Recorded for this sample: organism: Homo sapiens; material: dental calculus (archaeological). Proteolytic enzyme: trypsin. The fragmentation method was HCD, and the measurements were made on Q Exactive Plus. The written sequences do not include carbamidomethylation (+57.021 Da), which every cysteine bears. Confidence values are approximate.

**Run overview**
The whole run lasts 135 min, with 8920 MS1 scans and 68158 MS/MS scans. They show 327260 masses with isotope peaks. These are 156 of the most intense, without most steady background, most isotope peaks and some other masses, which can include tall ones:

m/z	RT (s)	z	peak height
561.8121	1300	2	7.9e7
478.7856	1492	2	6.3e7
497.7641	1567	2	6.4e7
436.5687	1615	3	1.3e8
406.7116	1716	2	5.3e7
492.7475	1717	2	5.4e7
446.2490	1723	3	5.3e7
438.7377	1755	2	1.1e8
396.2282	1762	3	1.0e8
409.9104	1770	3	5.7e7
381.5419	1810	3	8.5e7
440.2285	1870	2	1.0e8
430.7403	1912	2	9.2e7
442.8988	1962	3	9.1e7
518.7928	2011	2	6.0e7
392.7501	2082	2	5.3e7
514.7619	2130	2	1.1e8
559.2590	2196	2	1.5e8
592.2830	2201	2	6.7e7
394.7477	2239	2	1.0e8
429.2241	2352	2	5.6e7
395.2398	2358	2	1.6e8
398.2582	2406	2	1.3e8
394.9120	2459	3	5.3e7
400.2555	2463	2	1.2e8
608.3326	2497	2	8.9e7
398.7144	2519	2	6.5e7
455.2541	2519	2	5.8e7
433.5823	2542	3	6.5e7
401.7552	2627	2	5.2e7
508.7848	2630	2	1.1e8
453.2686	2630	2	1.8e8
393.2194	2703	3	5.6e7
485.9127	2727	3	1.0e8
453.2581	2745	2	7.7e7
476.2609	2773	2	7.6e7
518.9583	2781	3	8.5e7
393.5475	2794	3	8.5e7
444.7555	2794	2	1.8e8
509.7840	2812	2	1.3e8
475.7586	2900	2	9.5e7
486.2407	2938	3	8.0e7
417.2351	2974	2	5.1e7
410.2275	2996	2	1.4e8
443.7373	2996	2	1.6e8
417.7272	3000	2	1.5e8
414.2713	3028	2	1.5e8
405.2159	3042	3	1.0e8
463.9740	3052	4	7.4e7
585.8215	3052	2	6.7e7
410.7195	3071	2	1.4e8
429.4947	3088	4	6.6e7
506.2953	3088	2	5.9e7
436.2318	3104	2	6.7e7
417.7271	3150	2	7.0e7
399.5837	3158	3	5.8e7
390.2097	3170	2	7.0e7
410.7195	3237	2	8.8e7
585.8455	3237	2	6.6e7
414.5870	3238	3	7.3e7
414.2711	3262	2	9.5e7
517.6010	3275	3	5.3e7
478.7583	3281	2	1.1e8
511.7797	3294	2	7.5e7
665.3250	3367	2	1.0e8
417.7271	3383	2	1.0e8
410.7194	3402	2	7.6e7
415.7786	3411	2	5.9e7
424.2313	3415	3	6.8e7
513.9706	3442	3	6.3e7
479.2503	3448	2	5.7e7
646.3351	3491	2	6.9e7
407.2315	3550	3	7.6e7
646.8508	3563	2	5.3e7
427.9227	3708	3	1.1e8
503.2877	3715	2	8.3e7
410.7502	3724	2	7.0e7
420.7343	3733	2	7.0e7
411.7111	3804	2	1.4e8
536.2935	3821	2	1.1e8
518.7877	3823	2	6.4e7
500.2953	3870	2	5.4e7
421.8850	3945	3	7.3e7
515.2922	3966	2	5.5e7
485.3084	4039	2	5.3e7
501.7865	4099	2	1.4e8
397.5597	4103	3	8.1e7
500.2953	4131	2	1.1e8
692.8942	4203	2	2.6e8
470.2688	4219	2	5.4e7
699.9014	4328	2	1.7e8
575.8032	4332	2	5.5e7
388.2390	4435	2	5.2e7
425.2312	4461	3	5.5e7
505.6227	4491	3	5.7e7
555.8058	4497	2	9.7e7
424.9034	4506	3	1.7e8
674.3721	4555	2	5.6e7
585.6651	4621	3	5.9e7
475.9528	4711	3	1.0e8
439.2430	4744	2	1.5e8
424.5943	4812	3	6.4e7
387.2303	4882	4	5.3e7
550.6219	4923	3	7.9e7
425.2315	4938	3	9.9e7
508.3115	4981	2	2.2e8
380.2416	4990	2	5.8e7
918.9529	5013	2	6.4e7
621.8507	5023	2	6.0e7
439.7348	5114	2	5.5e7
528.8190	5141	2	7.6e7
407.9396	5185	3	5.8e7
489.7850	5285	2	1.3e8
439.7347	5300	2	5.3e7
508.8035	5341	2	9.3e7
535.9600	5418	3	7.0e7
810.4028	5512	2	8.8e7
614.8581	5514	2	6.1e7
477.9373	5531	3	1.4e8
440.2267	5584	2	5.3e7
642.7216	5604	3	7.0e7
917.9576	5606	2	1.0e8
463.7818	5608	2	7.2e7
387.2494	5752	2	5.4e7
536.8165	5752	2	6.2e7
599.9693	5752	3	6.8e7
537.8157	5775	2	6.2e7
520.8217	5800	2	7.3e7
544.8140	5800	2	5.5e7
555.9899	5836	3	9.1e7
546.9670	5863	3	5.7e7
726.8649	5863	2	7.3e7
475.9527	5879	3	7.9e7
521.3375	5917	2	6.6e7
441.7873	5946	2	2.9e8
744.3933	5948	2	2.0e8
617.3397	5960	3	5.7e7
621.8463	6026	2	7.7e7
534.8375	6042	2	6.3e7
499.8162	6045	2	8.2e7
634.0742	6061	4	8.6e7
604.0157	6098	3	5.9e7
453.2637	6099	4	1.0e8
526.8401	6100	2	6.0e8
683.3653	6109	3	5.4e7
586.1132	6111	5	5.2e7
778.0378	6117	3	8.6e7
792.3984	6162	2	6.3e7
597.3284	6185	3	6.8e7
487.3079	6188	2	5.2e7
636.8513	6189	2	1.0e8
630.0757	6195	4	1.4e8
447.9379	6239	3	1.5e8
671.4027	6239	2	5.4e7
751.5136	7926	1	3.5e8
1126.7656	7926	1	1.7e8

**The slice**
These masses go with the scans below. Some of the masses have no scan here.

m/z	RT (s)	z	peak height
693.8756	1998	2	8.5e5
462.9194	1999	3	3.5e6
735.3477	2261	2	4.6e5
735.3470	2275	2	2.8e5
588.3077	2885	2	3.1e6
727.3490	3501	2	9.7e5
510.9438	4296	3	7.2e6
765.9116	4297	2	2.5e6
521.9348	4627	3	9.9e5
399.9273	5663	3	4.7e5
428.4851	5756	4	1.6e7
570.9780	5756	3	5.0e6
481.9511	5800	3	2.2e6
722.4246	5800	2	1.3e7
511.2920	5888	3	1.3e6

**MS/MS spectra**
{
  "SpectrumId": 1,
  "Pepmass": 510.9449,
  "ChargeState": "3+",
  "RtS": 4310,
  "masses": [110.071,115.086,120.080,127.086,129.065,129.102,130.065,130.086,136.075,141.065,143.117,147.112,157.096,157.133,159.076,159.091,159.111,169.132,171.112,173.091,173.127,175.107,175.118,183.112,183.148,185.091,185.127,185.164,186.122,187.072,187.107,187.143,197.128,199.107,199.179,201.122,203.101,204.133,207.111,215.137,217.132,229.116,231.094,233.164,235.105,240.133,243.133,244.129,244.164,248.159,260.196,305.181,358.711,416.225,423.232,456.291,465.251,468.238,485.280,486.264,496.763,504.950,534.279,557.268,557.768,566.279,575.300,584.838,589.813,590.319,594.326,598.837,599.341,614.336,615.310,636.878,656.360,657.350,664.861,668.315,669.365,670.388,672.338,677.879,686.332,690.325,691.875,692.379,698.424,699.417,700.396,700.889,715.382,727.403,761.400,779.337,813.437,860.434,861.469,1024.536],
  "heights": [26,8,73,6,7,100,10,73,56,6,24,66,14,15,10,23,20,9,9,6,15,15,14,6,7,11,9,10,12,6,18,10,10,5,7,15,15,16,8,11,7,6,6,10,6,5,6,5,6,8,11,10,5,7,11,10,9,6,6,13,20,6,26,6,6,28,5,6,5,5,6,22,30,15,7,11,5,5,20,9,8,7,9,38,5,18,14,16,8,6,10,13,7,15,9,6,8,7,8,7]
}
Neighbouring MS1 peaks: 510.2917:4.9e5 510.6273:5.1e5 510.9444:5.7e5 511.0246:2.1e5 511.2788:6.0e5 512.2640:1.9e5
Explained peaks:
120.080 → imm. F
129.102 → y1-H2O
130.086 → y1-NH3
136.075 → imm. Y
147.112 → y1
175.107 → a2
185.091 → b2-H2O
186.122 → y2-H2O
187.107 → y2-NH3
203.101 → b2
204.133 → y2
305.181 → y3
468.238 → y4
614.336 → y10²⁺
615.310 → y5
664.861 → y11²⁺
715.382 → y12²⁺
Ranked matches:
* TTTTERILFYTGK | 99%

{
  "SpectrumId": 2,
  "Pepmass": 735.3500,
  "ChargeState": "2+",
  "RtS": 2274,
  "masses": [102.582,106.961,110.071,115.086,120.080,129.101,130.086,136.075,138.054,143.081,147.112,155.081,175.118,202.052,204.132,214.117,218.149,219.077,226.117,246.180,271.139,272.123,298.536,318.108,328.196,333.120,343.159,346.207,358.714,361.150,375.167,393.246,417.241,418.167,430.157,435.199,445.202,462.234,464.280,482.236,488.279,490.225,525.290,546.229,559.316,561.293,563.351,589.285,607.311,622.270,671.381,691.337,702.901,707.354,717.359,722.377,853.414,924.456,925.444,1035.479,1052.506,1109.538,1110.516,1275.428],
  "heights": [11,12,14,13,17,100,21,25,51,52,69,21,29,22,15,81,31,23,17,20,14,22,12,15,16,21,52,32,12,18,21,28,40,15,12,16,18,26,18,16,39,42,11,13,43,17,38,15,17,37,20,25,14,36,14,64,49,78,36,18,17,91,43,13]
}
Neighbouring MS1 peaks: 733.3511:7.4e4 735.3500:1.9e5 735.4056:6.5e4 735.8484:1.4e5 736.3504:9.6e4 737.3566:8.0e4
Explained peaks:
115.086 → a2
129.101 → y1-H2O
130.086 → y1-NH3
136.075 → imm. Y
143.081 → b2
147.112 → y1
214.117 → b3
218.149 → y2
219.077 → int. AM(ox)
271.139 → int. AAQ
328.196 → y3-H2O
333.120 → int. M(ox)GQ
346.207 → y3
361.150 → b4
417.241 → y4
418.167 → b5
488.279 → y5
546.229 → b6
559.316 → y6
722.377 → y7
853.414 → y8
924.456 → y9
1035.479 → y10-NH3
1052.506 → y10
1109.538 → y11
Ranked matches:
* AAAM(ox)GQAMYAAAQAK | 99%

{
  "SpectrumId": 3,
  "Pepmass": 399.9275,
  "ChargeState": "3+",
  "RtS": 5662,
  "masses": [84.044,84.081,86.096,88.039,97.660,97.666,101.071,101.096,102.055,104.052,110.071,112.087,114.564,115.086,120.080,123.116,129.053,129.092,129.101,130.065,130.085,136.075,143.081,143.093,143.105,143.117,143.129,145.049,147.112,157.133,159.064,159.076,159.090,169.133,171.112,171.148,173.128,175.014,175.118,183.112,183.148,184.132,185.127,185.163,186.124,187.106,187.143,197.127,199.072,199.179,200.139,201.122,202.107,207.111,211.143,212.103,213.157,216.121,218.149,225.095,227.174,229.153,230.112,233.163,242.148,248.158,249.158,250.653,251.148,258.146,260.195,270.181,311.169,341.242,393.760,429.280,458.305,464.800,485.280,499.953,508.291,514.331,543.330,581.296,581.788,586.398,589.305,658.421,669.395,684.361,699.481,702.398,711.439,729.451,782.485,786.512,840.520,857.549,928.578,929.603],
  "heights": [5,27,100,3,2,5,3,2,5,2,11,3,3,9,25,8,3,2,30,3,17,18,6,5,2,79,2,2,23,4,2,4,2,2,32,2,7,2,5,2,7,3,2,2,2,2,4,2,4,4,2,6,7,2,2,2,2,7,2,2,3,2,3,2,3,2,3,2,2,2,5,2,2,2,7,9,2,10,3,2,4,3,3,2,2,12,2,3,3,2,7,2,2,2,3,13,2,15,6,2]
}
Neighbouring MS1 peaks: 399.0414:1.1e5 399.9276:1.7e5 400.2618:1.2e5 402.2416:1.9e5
Explained peaks:
84.081 → imm. K-NH3
86.096 → imm. L/I
112.087 → imm. R-NH3
115.086 → int. AA-CO
129.101 → y1-H2O
130.085 → y1-NH3
143.081 → int. AA
143.117 → a2
147.112 → y1
159.076 → int. AS
171.112 → b2
173.128 → int. SL-CO
183.112 → int. SL-H2O
185.163 → int. IV-CO
187.143 → y3²⁺
199.179 → int. LL-CO
201.122 → int. SL
212.103 → int. AAS-H2O
213.157 → int. IV
227.174 → int. LL
230.112 → int. AAS
242.148 → int. VAA
260.195 → y2
270.181 → b3
393.760 → y7²⁺
429.280 → y8²⁺
464.800 → y9²⁺
514.331 → y10²⁺
586.398 → y5
699.481 → y6
786.512 → y7
840.520 → y8-NH3
857.549 → y8
928.578 → y9
Ranked matches:
* GIVAASLGRLLK | 99%

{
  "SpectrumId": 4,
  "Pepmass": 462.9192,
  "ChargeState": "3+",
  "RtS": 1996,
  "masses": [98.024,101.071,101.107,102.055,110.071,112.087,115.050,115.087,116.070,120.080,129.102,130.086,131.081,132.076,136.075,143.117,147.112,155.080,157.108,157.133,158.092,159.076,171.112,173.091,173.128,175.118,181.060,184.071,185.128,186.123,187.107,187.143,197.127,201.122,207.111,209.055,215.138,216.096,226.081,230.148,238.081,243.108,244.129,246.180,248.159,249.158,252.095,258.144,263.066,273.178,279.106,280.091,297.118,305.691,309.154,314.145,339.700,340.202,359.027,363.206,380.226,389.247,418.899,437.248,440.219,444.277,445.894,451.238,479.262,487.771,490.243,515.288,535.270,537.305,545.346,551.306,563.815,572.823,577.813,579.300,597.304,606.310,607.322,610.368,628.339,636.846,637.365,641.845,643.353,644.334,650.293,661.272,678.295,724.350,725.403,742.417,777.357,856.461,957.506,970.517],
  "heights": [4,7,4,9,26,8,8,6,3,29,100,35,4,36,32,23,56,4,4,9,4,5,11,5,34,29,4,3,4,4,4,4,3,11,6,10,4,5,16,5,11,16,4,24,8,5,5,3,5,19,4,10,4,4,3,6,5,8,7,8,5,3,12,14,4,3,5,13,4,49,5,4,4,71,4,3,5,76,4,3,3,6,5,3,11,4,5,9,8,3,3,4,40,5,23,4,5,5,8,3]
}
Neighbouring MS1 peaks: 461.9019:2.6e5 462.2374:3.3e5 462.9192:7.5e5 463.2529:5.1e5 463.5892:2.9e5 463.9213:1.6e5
Explained peaks:
101.071 → imm. Q
112.087 → imm. R-NH3
157.108 → y1-H2O
158.092 → y1-NH3
175.118 → y1
186.123 → y3-H2O²⁺
226.081 → b2-NH3
243.108 → b2
273.178 → y4²⁺
297.118 → b3-NH3
314.145 → b3
380.226 → y6²⁺
389.247 → y3
437.248 → y7²⁺
479.262 → y8-NH3²⁺
487.771 → y8²⁺
537.305 → y9²⁺
545.346 → y4
563.815 → y10-H2O²⁺
572.823 → y10²⁺
628.339 → y11-NH3²⁺
636.846 → y11²⁺
643.353 → y5-NH3
742.417 → y6-NH3
856.461 → y7-NH3
957.506 → y8-NH3
Ranked matches:
* NQAVTNVDRTIR | 99%

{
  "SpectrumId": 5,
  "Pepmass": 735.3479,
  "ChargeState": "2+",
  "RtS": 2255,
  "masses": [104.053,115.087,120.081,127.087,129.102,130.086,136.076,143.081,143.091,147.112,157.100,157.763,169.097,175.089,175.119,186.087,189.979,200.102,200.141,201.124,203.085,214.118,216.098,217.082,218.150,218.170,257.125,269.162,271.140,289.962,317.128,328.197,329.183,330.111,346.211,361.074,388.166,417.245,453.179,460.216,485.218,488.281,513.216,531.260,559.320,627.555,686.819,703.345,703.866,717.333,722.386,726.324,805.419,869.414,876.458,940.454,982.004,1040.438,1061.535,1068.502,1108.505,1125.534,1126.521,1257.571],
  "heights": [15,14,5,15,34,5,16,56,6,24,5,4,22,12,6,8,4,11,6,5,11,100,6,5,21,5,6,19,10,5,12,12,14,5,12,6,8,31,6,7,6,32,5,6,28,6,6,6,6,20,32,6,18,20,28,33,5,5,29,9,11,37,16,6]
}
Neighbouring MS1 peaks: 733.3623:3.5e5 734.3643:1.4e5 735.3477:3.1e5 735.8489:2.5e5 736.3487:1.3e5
Same precursor as scan 2 and at about the same time. A modification may sit on another residue here, which would move the fragments between the two sites. The peaks in common include scan 2's b3, y1, y2, y3, y4, y5, y6 and y7.
Explained peaks:
104.053 → imm. M
115.087 → a2
129.102 → y1-H2O
130.086 → y1-NH3
136.076 → imm. Y
143.081 → b2
147.112 → y1
175.089 → int. AM-CO
186.087 → int. GQ
200.102 → int. QA
200.141 → y2-H2O
201.124 → y2-NH3
203.085 → int. AM
214.118 → b3
218.150 → y2
257.125 → int. GQA
271.140 → int. AAQ
317.128 → int. MGQ
328.197 → y3-H2O
329.183 → y3-NH3
346.211 → y3
388.166 → int. AMGQ
417.245 → y4
453.179 → int. AM(ox)YA
488.281 → y5
513.216 → b6-NH3
559.320 → y6
703.345 → p-CH4SO²⁺
722.386 → y7
805.419 → y8-CH4SO
869.414 → y8
876.458 → y9-CH4SO
940.454 → y9
1061.535 → y11-CH4SO
1068.502 → y10
1108.505 → y11-NH3
1125.534 → y11
Ranked matches:
* AAAMGQAM(ox)YAAAQAK | 99%

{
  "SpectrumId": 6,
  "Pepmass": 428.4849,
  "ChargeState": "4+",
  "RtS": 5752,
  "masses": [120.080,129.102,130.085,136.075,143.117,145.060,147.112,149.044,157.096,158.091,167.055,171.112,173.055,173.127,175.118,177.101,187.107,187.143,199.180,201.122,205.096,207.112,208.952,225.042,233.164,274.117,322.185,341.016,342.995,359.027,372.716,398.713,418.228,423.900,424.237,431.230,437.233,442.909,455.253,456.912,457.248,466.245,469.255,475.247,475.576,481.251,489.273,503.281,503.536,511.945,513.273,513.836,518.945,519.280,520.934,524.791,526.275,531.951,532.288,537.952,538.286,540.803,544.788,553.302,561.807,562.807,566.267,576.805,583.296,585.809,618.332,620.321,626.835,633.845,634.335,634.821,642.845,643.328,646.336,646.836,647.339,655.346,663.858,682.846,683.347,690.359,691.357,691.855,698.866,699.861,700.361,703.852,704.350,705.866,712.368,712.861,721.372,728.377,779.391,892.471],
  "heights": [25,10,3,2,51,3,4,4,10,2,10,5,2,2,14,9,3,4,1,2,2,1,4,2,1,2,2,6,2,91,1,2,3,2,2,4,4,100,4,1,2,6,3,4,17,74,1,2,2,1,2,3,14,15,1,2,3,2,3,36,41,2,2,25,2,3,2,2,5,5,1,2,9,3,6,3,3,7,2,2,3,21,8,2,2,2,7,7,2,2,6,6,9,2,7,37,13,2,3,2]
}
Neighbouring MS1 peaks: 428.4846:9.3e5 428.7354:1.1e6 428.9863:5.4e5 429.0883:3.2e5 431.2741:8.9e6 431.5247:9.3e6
Explained peaks:
120.080 → imm. F
129.102 → a2
143.117 → int. GI-CO
145.060 → int. N(deam)G-CO
157.096 → b2
158.091 → y1-NH3
171.112 → int. GI
173.055 → int. N(deam)G
175.118 → y1
177.101 → int. GF-CO
205.096 → int. GF
322.185 → y2
398.713 → y6²⁺
423.900 → y10³⁺
424.237 → y10³⁺ iso1
442.909 → y11³⁺
455.253 → y7²⁺
469.255 → y3
481.251 → y12³⁺
518.945 → y13³⁺
519.280 → y13³⁺ iso1
524.791 → y8-NH3²⁺
537.952 → y14³⁺
538.286 → y14³⁺ iso1
553.302 → y9-NH3²⁺
566.267 → y4-NH3
583.296 → y4
626.835 → y10-NH3²⁺
655.346 → y11-NH3²⁺
663.858 → y11²⁺
712.861 → y12-NH3²⁺
721.372 → y12²⁺
779.391 → y6-NH3
892.471 → y7-NH3
Ranked matches:
* VGIN(deam)GFGRIGRNFFR | 99%

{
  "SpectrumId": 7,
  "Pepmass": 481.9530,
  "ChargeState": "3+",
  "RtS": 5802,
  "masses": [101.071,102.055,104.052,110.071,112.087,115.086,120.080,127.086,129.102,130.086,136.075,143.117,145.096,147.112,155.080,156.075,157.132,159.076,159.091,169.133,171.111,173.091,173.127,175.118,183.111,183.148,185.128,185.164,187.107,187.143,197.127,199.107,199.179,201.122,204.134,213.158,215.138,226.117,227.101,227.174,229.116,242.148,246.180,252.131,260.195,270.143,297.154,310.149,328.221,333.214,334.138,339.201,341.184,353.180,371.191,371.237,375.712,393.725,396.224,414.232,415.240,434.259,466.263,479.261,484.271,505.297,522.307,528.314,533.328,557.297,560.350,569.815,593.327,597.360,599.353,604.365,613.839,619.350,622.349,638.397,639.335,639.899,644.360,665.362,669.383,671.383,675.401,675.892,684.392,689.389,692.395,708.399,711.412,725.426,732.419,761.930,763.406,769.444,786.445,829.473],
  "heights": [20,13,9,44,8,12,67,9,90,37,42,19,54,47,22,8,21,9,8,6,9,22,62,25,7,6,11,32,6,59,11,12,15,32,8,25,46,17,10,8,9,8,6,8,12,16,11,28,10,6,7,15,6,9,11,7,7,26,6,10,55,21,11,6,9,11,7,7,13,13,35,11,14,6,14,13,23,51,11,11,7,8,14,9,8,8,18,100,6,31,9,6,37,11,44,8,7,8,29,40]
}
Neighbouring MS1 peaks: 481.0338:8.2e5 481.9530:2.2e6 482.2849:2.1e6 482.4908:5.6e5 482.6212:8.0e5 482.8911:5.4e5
Explained peaks:
129.102 → y1-H2O
130.086 → y1-NH3
147.112 → y1
187.143 → a2
197.127 → b2-H2O
215.138 → b2
226.117 → int. PGA
242.148 → int. AAV
246.180 → y2
297.154 → int. PGAA
328.221 → b3
333.214 → y3
339.201 → int. IPGA
396.224 → int. PGAAV
415.240 → y9²⁺
434.259 → y4
484.271 → b5-H2O
533.328 → y5
597.360 → b6-H2O
604.365 → y6
675.401 → y7
732.419 → y8
769.444 → b8
829.473 → y9
Ranked matches:
* TLLSSIPGAAVTSVK | 99%

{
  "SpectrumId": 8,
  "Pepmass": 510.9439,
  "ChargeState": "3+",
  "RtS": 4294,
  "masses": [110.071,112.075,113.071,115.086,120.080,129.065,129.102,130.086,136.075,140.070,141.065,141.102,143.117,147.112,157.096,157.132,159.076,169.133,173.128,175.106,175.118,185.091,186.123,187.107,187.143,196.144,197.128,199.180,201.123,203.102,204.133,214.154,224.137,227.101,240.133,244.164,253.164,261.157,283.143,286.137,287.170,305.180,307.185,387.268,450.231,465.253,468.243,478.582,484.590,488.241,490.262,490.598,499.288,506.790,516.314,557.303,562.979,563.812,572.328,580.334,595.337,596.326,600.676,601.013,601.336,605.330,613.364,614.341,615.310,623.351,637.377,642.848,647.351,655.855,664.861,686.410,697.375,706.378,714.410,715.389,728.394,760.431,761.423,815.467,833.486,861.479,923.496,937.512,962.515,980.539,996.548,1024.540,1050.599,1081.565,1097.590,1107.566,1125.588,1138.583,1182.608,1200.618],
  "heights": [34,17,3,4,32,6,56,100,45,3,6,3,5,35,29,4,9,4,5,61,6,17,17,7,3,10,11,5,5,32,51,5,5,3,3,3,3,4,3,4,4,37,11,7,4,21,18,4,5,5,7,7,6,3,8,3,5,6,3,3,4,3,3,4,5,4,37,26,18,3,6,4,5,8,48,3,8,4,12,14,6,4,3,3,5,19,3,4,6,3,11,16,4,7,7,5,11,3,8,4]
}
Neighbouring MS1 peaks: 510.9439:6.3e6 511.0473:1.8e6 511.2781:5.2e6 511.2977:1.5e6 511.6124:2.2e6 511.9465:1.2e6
The same precursor as scan 1 and at about the same time. Recurring here: scan 1's y1, y2, y3, y4, y5, y10²⁺, y11²⁺ and y12²⁺.
Explained peaks:
120.080 → imm. F
129.102 → y1-H2O
130.086 → y1-NH3
136.075 → imm. Y
141.065 → int. TG-H2O
147.112 → y1
159.076 → int. TG
175.106 → a2
185.091 → b2-H2O
186.123 → y2-H2O
187.107 → y2-NH3
203.102 → b2
204.133 → y2
261.157 → int. LF
286.137 → b3-H2O
287.170 → y3-H2O
305.180 → y3
450.231 → y4-H2O
468.243 → y4
488.241 → int. TTER
499.288 → y8²⁺
563.812 → y9²⁺
605.330 → y10-H2O²⁺
614.341 → y10²⁺
615.310 → y5
655.855 → y11-H2O²⁺
664.861 → y11²⁺
706.378 → y12-H2O²⁺
715.389 → y12²⁺
728.394 → y6
Ranked matches:
* TTTTERILFYTGK | 99%

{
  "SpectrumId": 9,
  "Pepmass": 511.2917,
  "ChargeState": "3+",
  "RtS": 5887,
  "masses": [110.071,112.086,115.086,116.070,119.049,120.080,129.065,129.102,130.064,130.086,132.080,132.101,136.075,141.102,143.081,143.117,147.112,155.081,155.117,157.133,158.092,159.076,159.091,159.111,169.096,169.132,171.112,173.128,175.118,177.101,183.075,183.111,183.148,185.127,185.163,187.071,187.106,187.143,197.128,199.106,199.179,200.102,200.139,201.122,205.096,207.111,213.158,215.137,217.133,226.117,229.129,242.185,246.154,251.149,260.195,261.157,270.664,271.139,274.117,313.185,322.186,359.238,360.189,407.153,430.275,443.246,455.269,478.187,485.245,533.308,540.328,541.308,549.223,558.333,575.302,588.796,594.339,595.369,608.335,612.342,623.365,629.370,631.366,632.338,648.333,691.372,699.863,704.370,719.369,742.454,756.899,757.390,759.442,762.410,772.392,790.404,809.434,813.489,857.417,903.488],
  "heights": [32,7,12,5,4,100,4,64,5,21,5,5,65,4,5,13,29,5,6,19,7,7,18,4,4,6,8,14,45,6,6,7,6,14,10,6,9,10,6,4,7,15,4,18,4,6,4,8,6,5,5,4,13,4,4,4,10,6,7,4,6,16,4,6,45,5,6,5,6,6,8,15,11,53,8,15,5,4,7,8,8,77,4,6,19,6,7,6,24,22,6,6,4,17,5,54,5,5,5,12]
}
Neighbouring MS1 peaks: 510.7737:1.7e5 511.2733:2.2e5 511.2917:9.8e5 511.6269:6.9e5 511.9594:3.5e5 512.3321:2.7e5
Explained peaks:
112.086 → imm. R-NH3
115.086 → int. AA-CO
120.080 → imm. F
143.081 → int. AA
157.133 → int. AI-CO
158.092 → y1-NH3
159.076 → int. DA-CO
173.128 → int. IS-CO
175.118 → y1
177.101 → int. GF-CO
183.111 → int. IS-H2O
185.127 → int. AI
187.071 → int. DA
200.102 → int. AQ
201.122 → int. IS
205.096 → int. GF
229.129 → y2-NH3
242.185 → b2
246.154 → y2
271.139 → int. AQA
313.185 → int. IAQ
359.238 → y3
360.189 → b7²⁺
407.153 → int. SGFD
430.275 → y4
443.246 → b9-H2O²⁺
533.308 → b5
541.308 → y5-NH3
558.333 → y5
612.342 → y6-NH3
629.370 → y6
648.333 → b6
691.372 → a7
719.369 → b7
742.454 → y7
762.410 → a8
772.392 → b8-H2O
790.404 → b8
813.489 → y8
903.488 → b9
Ranked matches:
* KISGFDAAIAQALAR | 99%

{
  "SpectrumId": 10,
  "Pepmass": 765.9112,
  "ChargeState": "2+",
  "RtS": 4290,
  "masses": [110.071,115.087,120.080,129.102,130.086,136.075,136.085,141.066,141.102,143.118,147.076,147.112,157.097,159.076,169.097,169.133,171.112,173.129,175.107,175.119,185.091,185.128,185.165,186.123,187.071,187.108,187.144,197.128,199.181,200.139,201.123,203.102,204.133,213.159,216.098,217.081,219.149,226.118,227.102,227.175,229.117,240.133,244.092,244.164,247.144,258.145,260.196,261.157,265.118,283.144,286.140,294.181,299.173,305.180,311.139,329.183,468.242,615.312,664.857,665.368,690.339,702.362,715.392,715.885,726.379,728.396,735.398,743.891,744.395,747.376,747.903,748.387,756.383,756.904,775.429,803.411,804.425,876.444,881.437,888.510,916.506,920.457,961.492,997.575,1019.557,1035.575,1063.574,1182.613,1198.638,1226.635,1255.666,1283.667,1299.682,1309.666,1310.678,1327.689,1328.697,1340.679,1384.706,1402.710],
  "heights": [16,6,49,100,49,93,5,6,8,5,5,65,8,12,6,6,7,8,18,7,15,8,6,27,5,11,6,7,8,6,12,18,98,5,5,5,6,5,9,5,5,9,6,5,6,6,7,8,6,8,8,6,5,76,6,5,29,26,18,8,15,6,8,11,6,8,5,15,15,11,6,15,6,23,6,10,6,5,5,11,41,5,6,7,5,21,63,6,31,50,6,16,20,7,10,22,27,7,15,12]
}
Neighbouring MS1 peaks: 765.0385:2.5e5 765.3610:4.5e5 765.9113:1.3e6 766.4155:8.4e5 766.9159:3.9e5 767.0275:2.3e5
Same neutral mass as scan 8, in a different charge state and at about the same time. Shared peaks include scan 8's y1, y2, y3, y4, y5, y6, y11²⁺ and y12²⁺.
Explained peaks:
120.080 → imm. F
129.102 → y1-H2O
130.086 → y1-NH3
136.075 → imm. Y
141.066 → int. TG-H2O
147.112 → y1
159.076 → int. TG
175.107 → a2
185.091 → b2-H2O
186.123 → y2-H2O
187.108 → y2-NH3
199.181 → int. IL-CO
203.102 → b2
204.133 → y2
227.175 → int. IL
261.157 → int. LF
265.118 → int. YT
283.144 → int. FY-CO
286.140 → b3-H2O
305.180 → y3
311.139 → int. FY
468.242 → y4
615.312 → y5
664.857 → y11²⁺
690.339 → b6
715.392 → y12²⁺
728.396 → y6
756.904 → p-H2O²⁺
775.429 → a7
803.411 → b7
888.510 → a8
916.506 → b8
997.575 → y8
1035.575 → a9
1063.574 → b9
1198.638 → a10
1226.635 → b10
1299.682 → a11
1309.666 → b11-H2O
1310.678 → b11-H2O iso1
1327.689 → b11
1328.697 → y11
1384.706 → b12
Ranked matches:
* TTTTERILFYTGK | 99%

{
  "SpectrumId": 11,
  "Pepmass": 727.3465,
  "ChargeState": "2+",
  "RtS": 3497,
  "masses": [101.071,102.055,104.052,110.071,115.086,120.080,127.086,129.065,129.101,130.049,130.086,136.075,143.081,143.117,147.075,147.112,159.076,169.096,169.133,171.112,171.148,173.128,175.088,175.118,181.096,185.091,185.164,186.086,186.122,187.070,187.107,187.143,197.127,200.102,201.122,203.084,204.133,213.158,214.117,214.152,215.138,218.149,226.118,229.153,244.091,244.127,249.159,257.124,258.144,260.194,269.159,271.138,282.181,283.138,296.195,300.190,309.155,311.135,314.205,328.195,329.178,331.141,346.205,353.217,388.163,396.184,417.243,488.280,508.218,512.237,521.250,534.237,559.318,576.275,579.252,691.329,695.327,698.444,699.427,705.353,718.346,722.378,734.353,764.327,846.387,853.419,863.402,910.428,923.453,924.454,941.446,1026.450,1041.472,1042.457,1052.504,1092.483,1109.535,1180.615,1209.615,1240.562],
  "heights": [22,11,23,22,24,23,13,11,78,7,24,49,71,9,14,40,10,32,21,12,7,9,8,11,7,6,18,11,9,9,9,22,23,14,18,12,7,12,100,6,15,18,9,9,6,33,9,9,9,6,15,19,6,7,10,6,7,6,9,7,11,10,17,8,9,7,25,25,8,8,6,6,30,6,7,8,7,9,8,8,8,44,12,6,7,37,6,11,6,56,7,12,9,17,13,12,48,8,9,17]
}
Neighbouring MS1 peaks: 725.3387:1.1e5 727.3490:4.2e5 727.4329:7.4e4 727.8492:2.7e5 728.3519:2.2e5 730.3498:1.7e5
Compared with scan 5, the neutral mass is about 16.00 Da lighter. Recurring here: that scan's b3, y1, y2, y3, y4, y5, y6 and y7. Shifted by that mass: that scan's y8 to 853.419, y9 to 924.454, y10 to 1052.504, y11 to 1109.535.
Explained peaks:
101.071 → imm. Q
104.052 → imm. M
115.086 → a2
129.101 → y1-H2O
130.086 → y1-NH3
136.075 → imm. Y
143.081 → b2
147.112 → y1
175.088 → int. AM-CO
186.086 → int. GQ
186.122 → a3
200.102 → int. QA
201.122 → y2-NH3
203.084 → int. AM
214.117 → b3
218.149 → y2
257.124 → int. GQA
271.138 → int. AAQ
328.195 → y3-H2O
329.178 → y3-NH3
331.141 → int. QAM
346.205 → y3
388.163 → int. AMGQ
417.243 → y4
488.280 → y5
559.318 → y6
705.353 → y7-NH3
718.346 → p-H2O²⁺
722.378 → y7
853.419 → y8
924.454 → y9
1052.504 → y10
1109.535 → y11
1240.562 → y12
Ranked matches:
* AAAMGQAMYAAAQAK | 99%

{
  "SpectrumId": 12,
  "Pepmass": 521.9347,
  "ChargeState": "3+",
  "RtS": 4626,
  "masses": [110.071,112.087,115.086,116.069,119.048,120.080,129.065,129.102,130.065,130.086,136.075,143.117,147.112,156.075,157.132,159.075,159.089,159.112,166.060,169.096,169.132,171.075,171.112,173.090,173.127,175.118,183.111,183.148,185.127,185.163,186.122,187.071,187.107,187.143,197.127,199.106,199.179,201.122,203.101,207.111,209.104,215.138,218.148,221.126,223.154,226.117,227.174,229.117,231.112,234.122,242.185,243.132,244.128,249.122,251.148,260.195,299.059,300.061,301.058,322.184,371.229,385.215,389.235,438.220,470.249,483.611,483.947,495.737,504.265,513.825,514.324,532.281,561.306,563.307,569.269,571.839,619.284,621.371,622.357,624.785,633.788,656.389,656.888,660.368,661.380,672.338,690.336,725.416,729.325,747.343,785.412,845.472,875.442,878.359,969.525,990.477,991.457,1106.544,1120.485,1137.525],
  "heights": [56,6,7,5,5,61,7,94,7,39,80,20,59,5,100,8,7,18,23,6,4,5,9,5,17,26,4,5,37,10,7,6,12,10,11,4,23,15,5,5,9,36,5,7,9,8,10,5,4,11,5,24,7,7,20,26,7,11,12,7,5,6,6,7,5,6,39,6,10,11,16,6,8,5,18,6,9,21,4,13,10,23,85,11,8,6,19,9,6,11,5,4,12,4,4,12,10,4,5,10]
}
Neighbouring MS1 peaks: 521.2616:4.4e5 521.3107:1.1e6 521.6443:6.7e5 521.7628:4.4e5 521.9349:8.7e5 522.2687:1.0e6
Explained peaks:
120.080 → imm. F
129.102 → y1-H2O
130.086 → y1-NH3
147.112 → y1
157.132 → a2
185.127 → b2
186.122 → y3-H2O²⁺
242.185 → y2-H2O
244.128 → y4-NH3²⁺
260.195 → y2
371.229 → y3-H2O
389.235 → y3
438.220 → y7²⁺
495.737 → y8²⁺
504.265 → y4
569.269 → y9²⁺
619.284 → y5
624.785 → y10-H2O²⁺
633.788 → y10²⁺
690.336 → y11²⁺
729.325 → y6-H2O
747.343 → y6
875.442 → y7
990.477 → y8
1137.525 → y9
Ranked matches:
* ALLEFDKQDDELK | 99%

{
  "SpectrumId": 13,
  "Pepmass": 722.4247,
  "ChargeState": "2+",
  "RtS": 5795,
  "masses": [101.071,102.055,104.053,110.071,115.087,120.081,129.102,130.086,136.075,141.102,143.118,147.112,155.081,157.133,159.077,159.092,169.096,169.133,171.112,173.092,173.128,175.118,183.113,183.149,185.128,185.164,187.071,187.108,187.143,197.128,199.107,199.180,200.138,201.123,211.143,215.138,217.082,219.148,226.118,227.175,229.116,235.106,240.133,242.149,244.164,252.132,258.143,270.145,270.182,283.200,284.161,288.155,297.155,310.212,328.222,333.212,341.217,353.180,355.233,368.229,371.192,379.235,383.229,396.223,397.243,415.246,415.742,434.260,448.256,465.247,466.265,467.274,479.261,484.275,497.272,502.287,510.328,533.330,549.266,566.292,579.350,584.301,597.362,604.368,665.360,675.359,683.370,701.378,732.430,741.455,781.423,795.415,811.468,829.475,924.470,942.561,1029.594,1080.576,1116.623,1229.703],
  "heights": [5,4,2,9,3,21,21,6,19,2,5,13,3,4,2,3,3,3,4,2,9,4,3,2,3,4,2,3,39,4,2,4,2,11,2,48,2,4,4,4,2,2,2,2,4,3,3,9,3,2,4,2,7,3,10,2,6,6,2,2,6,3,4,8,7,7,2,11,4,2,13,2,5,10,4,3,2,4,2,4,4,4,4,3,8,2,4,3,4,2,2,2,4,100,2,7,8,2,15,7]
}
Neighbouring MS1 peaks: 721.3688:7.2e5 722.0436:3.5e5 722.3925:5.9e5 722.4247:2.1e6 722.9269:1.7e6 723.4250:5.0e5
Same neutral mass as scan 7, at another charge and at about the same time. Recurring here: scan 7's y1, y3, y4, y5, y6, y8, y9 and y9²⁺.
Explained peaks:
129.102 → y1-H2O
130.086 → y1-NH3
143.118 → int. AV-CO
147.112 → y1
155.081 → int. PG
169.096 → int. SV-H2O
171.112 → int. AV
173.128 → int. LS-CO
183.113 → int. LS-H2O
183.149 → int. IP-CO
187.108 → int. SV
187.143 → a2
197.128 → b2-H2O
199.180 → int. LL-CO
201.123 → int. LS
211.143 → int. IP
215.138 → b2
226.118 → int. PGA
227.175 → int. LL
242.149 → int. AAV
270.145 → int. LSS-H2O
288.155 → int. LSS
297.155 → int. PGAA
310.212 → b3-H2O
328.222 → b3
333.212 → y3
396.223 → int. PGAAV
397.243 → b4-H2O
415.246 → y9²⁺
434.260 → y4
484.275 → b5-H2O
497.272 → int. PGAAVT
502.287 → b5
533.330 → y5
597.362 → b6-H2O
604.368 → y6
732.430 → y8
811.468 → y9-H2O
829.475 → y9
942.561 → y10
1029.594 → y11
1116.623 → y12
1229.703 → y13
Ranked matches:
* TLLSSIPGAAVTSVK | 99%

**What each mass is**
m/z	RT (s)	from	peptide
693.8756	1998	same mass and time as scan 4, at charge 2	NQAVTNVDRTIR
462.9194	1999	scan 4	NQAVTNVDRTIR
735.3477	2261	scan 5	AAAMGQAM(ox)YAAAQAK
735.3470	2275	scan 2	AAAM(ox)GQAMYAAAQAK
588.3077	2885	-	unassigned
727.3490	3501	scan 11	AAAMGQAMYAAAQAK
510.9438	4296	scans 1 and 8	TTTTERILFYTGK
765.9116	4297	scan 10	TTTTERILFYTGK
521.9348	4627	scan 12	ALLEFDKQDDELK
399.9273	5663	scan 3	GIVAASLGRLLK
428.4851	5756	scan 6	VGIN(deam)GFGRIGRNFFR
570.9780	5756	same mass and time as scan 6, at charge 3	VGIN(deam)GFGRIGRNFFR
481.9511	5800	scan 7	TLLSSIPGAAVTSVK
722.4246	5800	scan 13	TLLSSIPGAAVTSVK
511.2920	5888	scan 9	KISGFDAAIAQALAR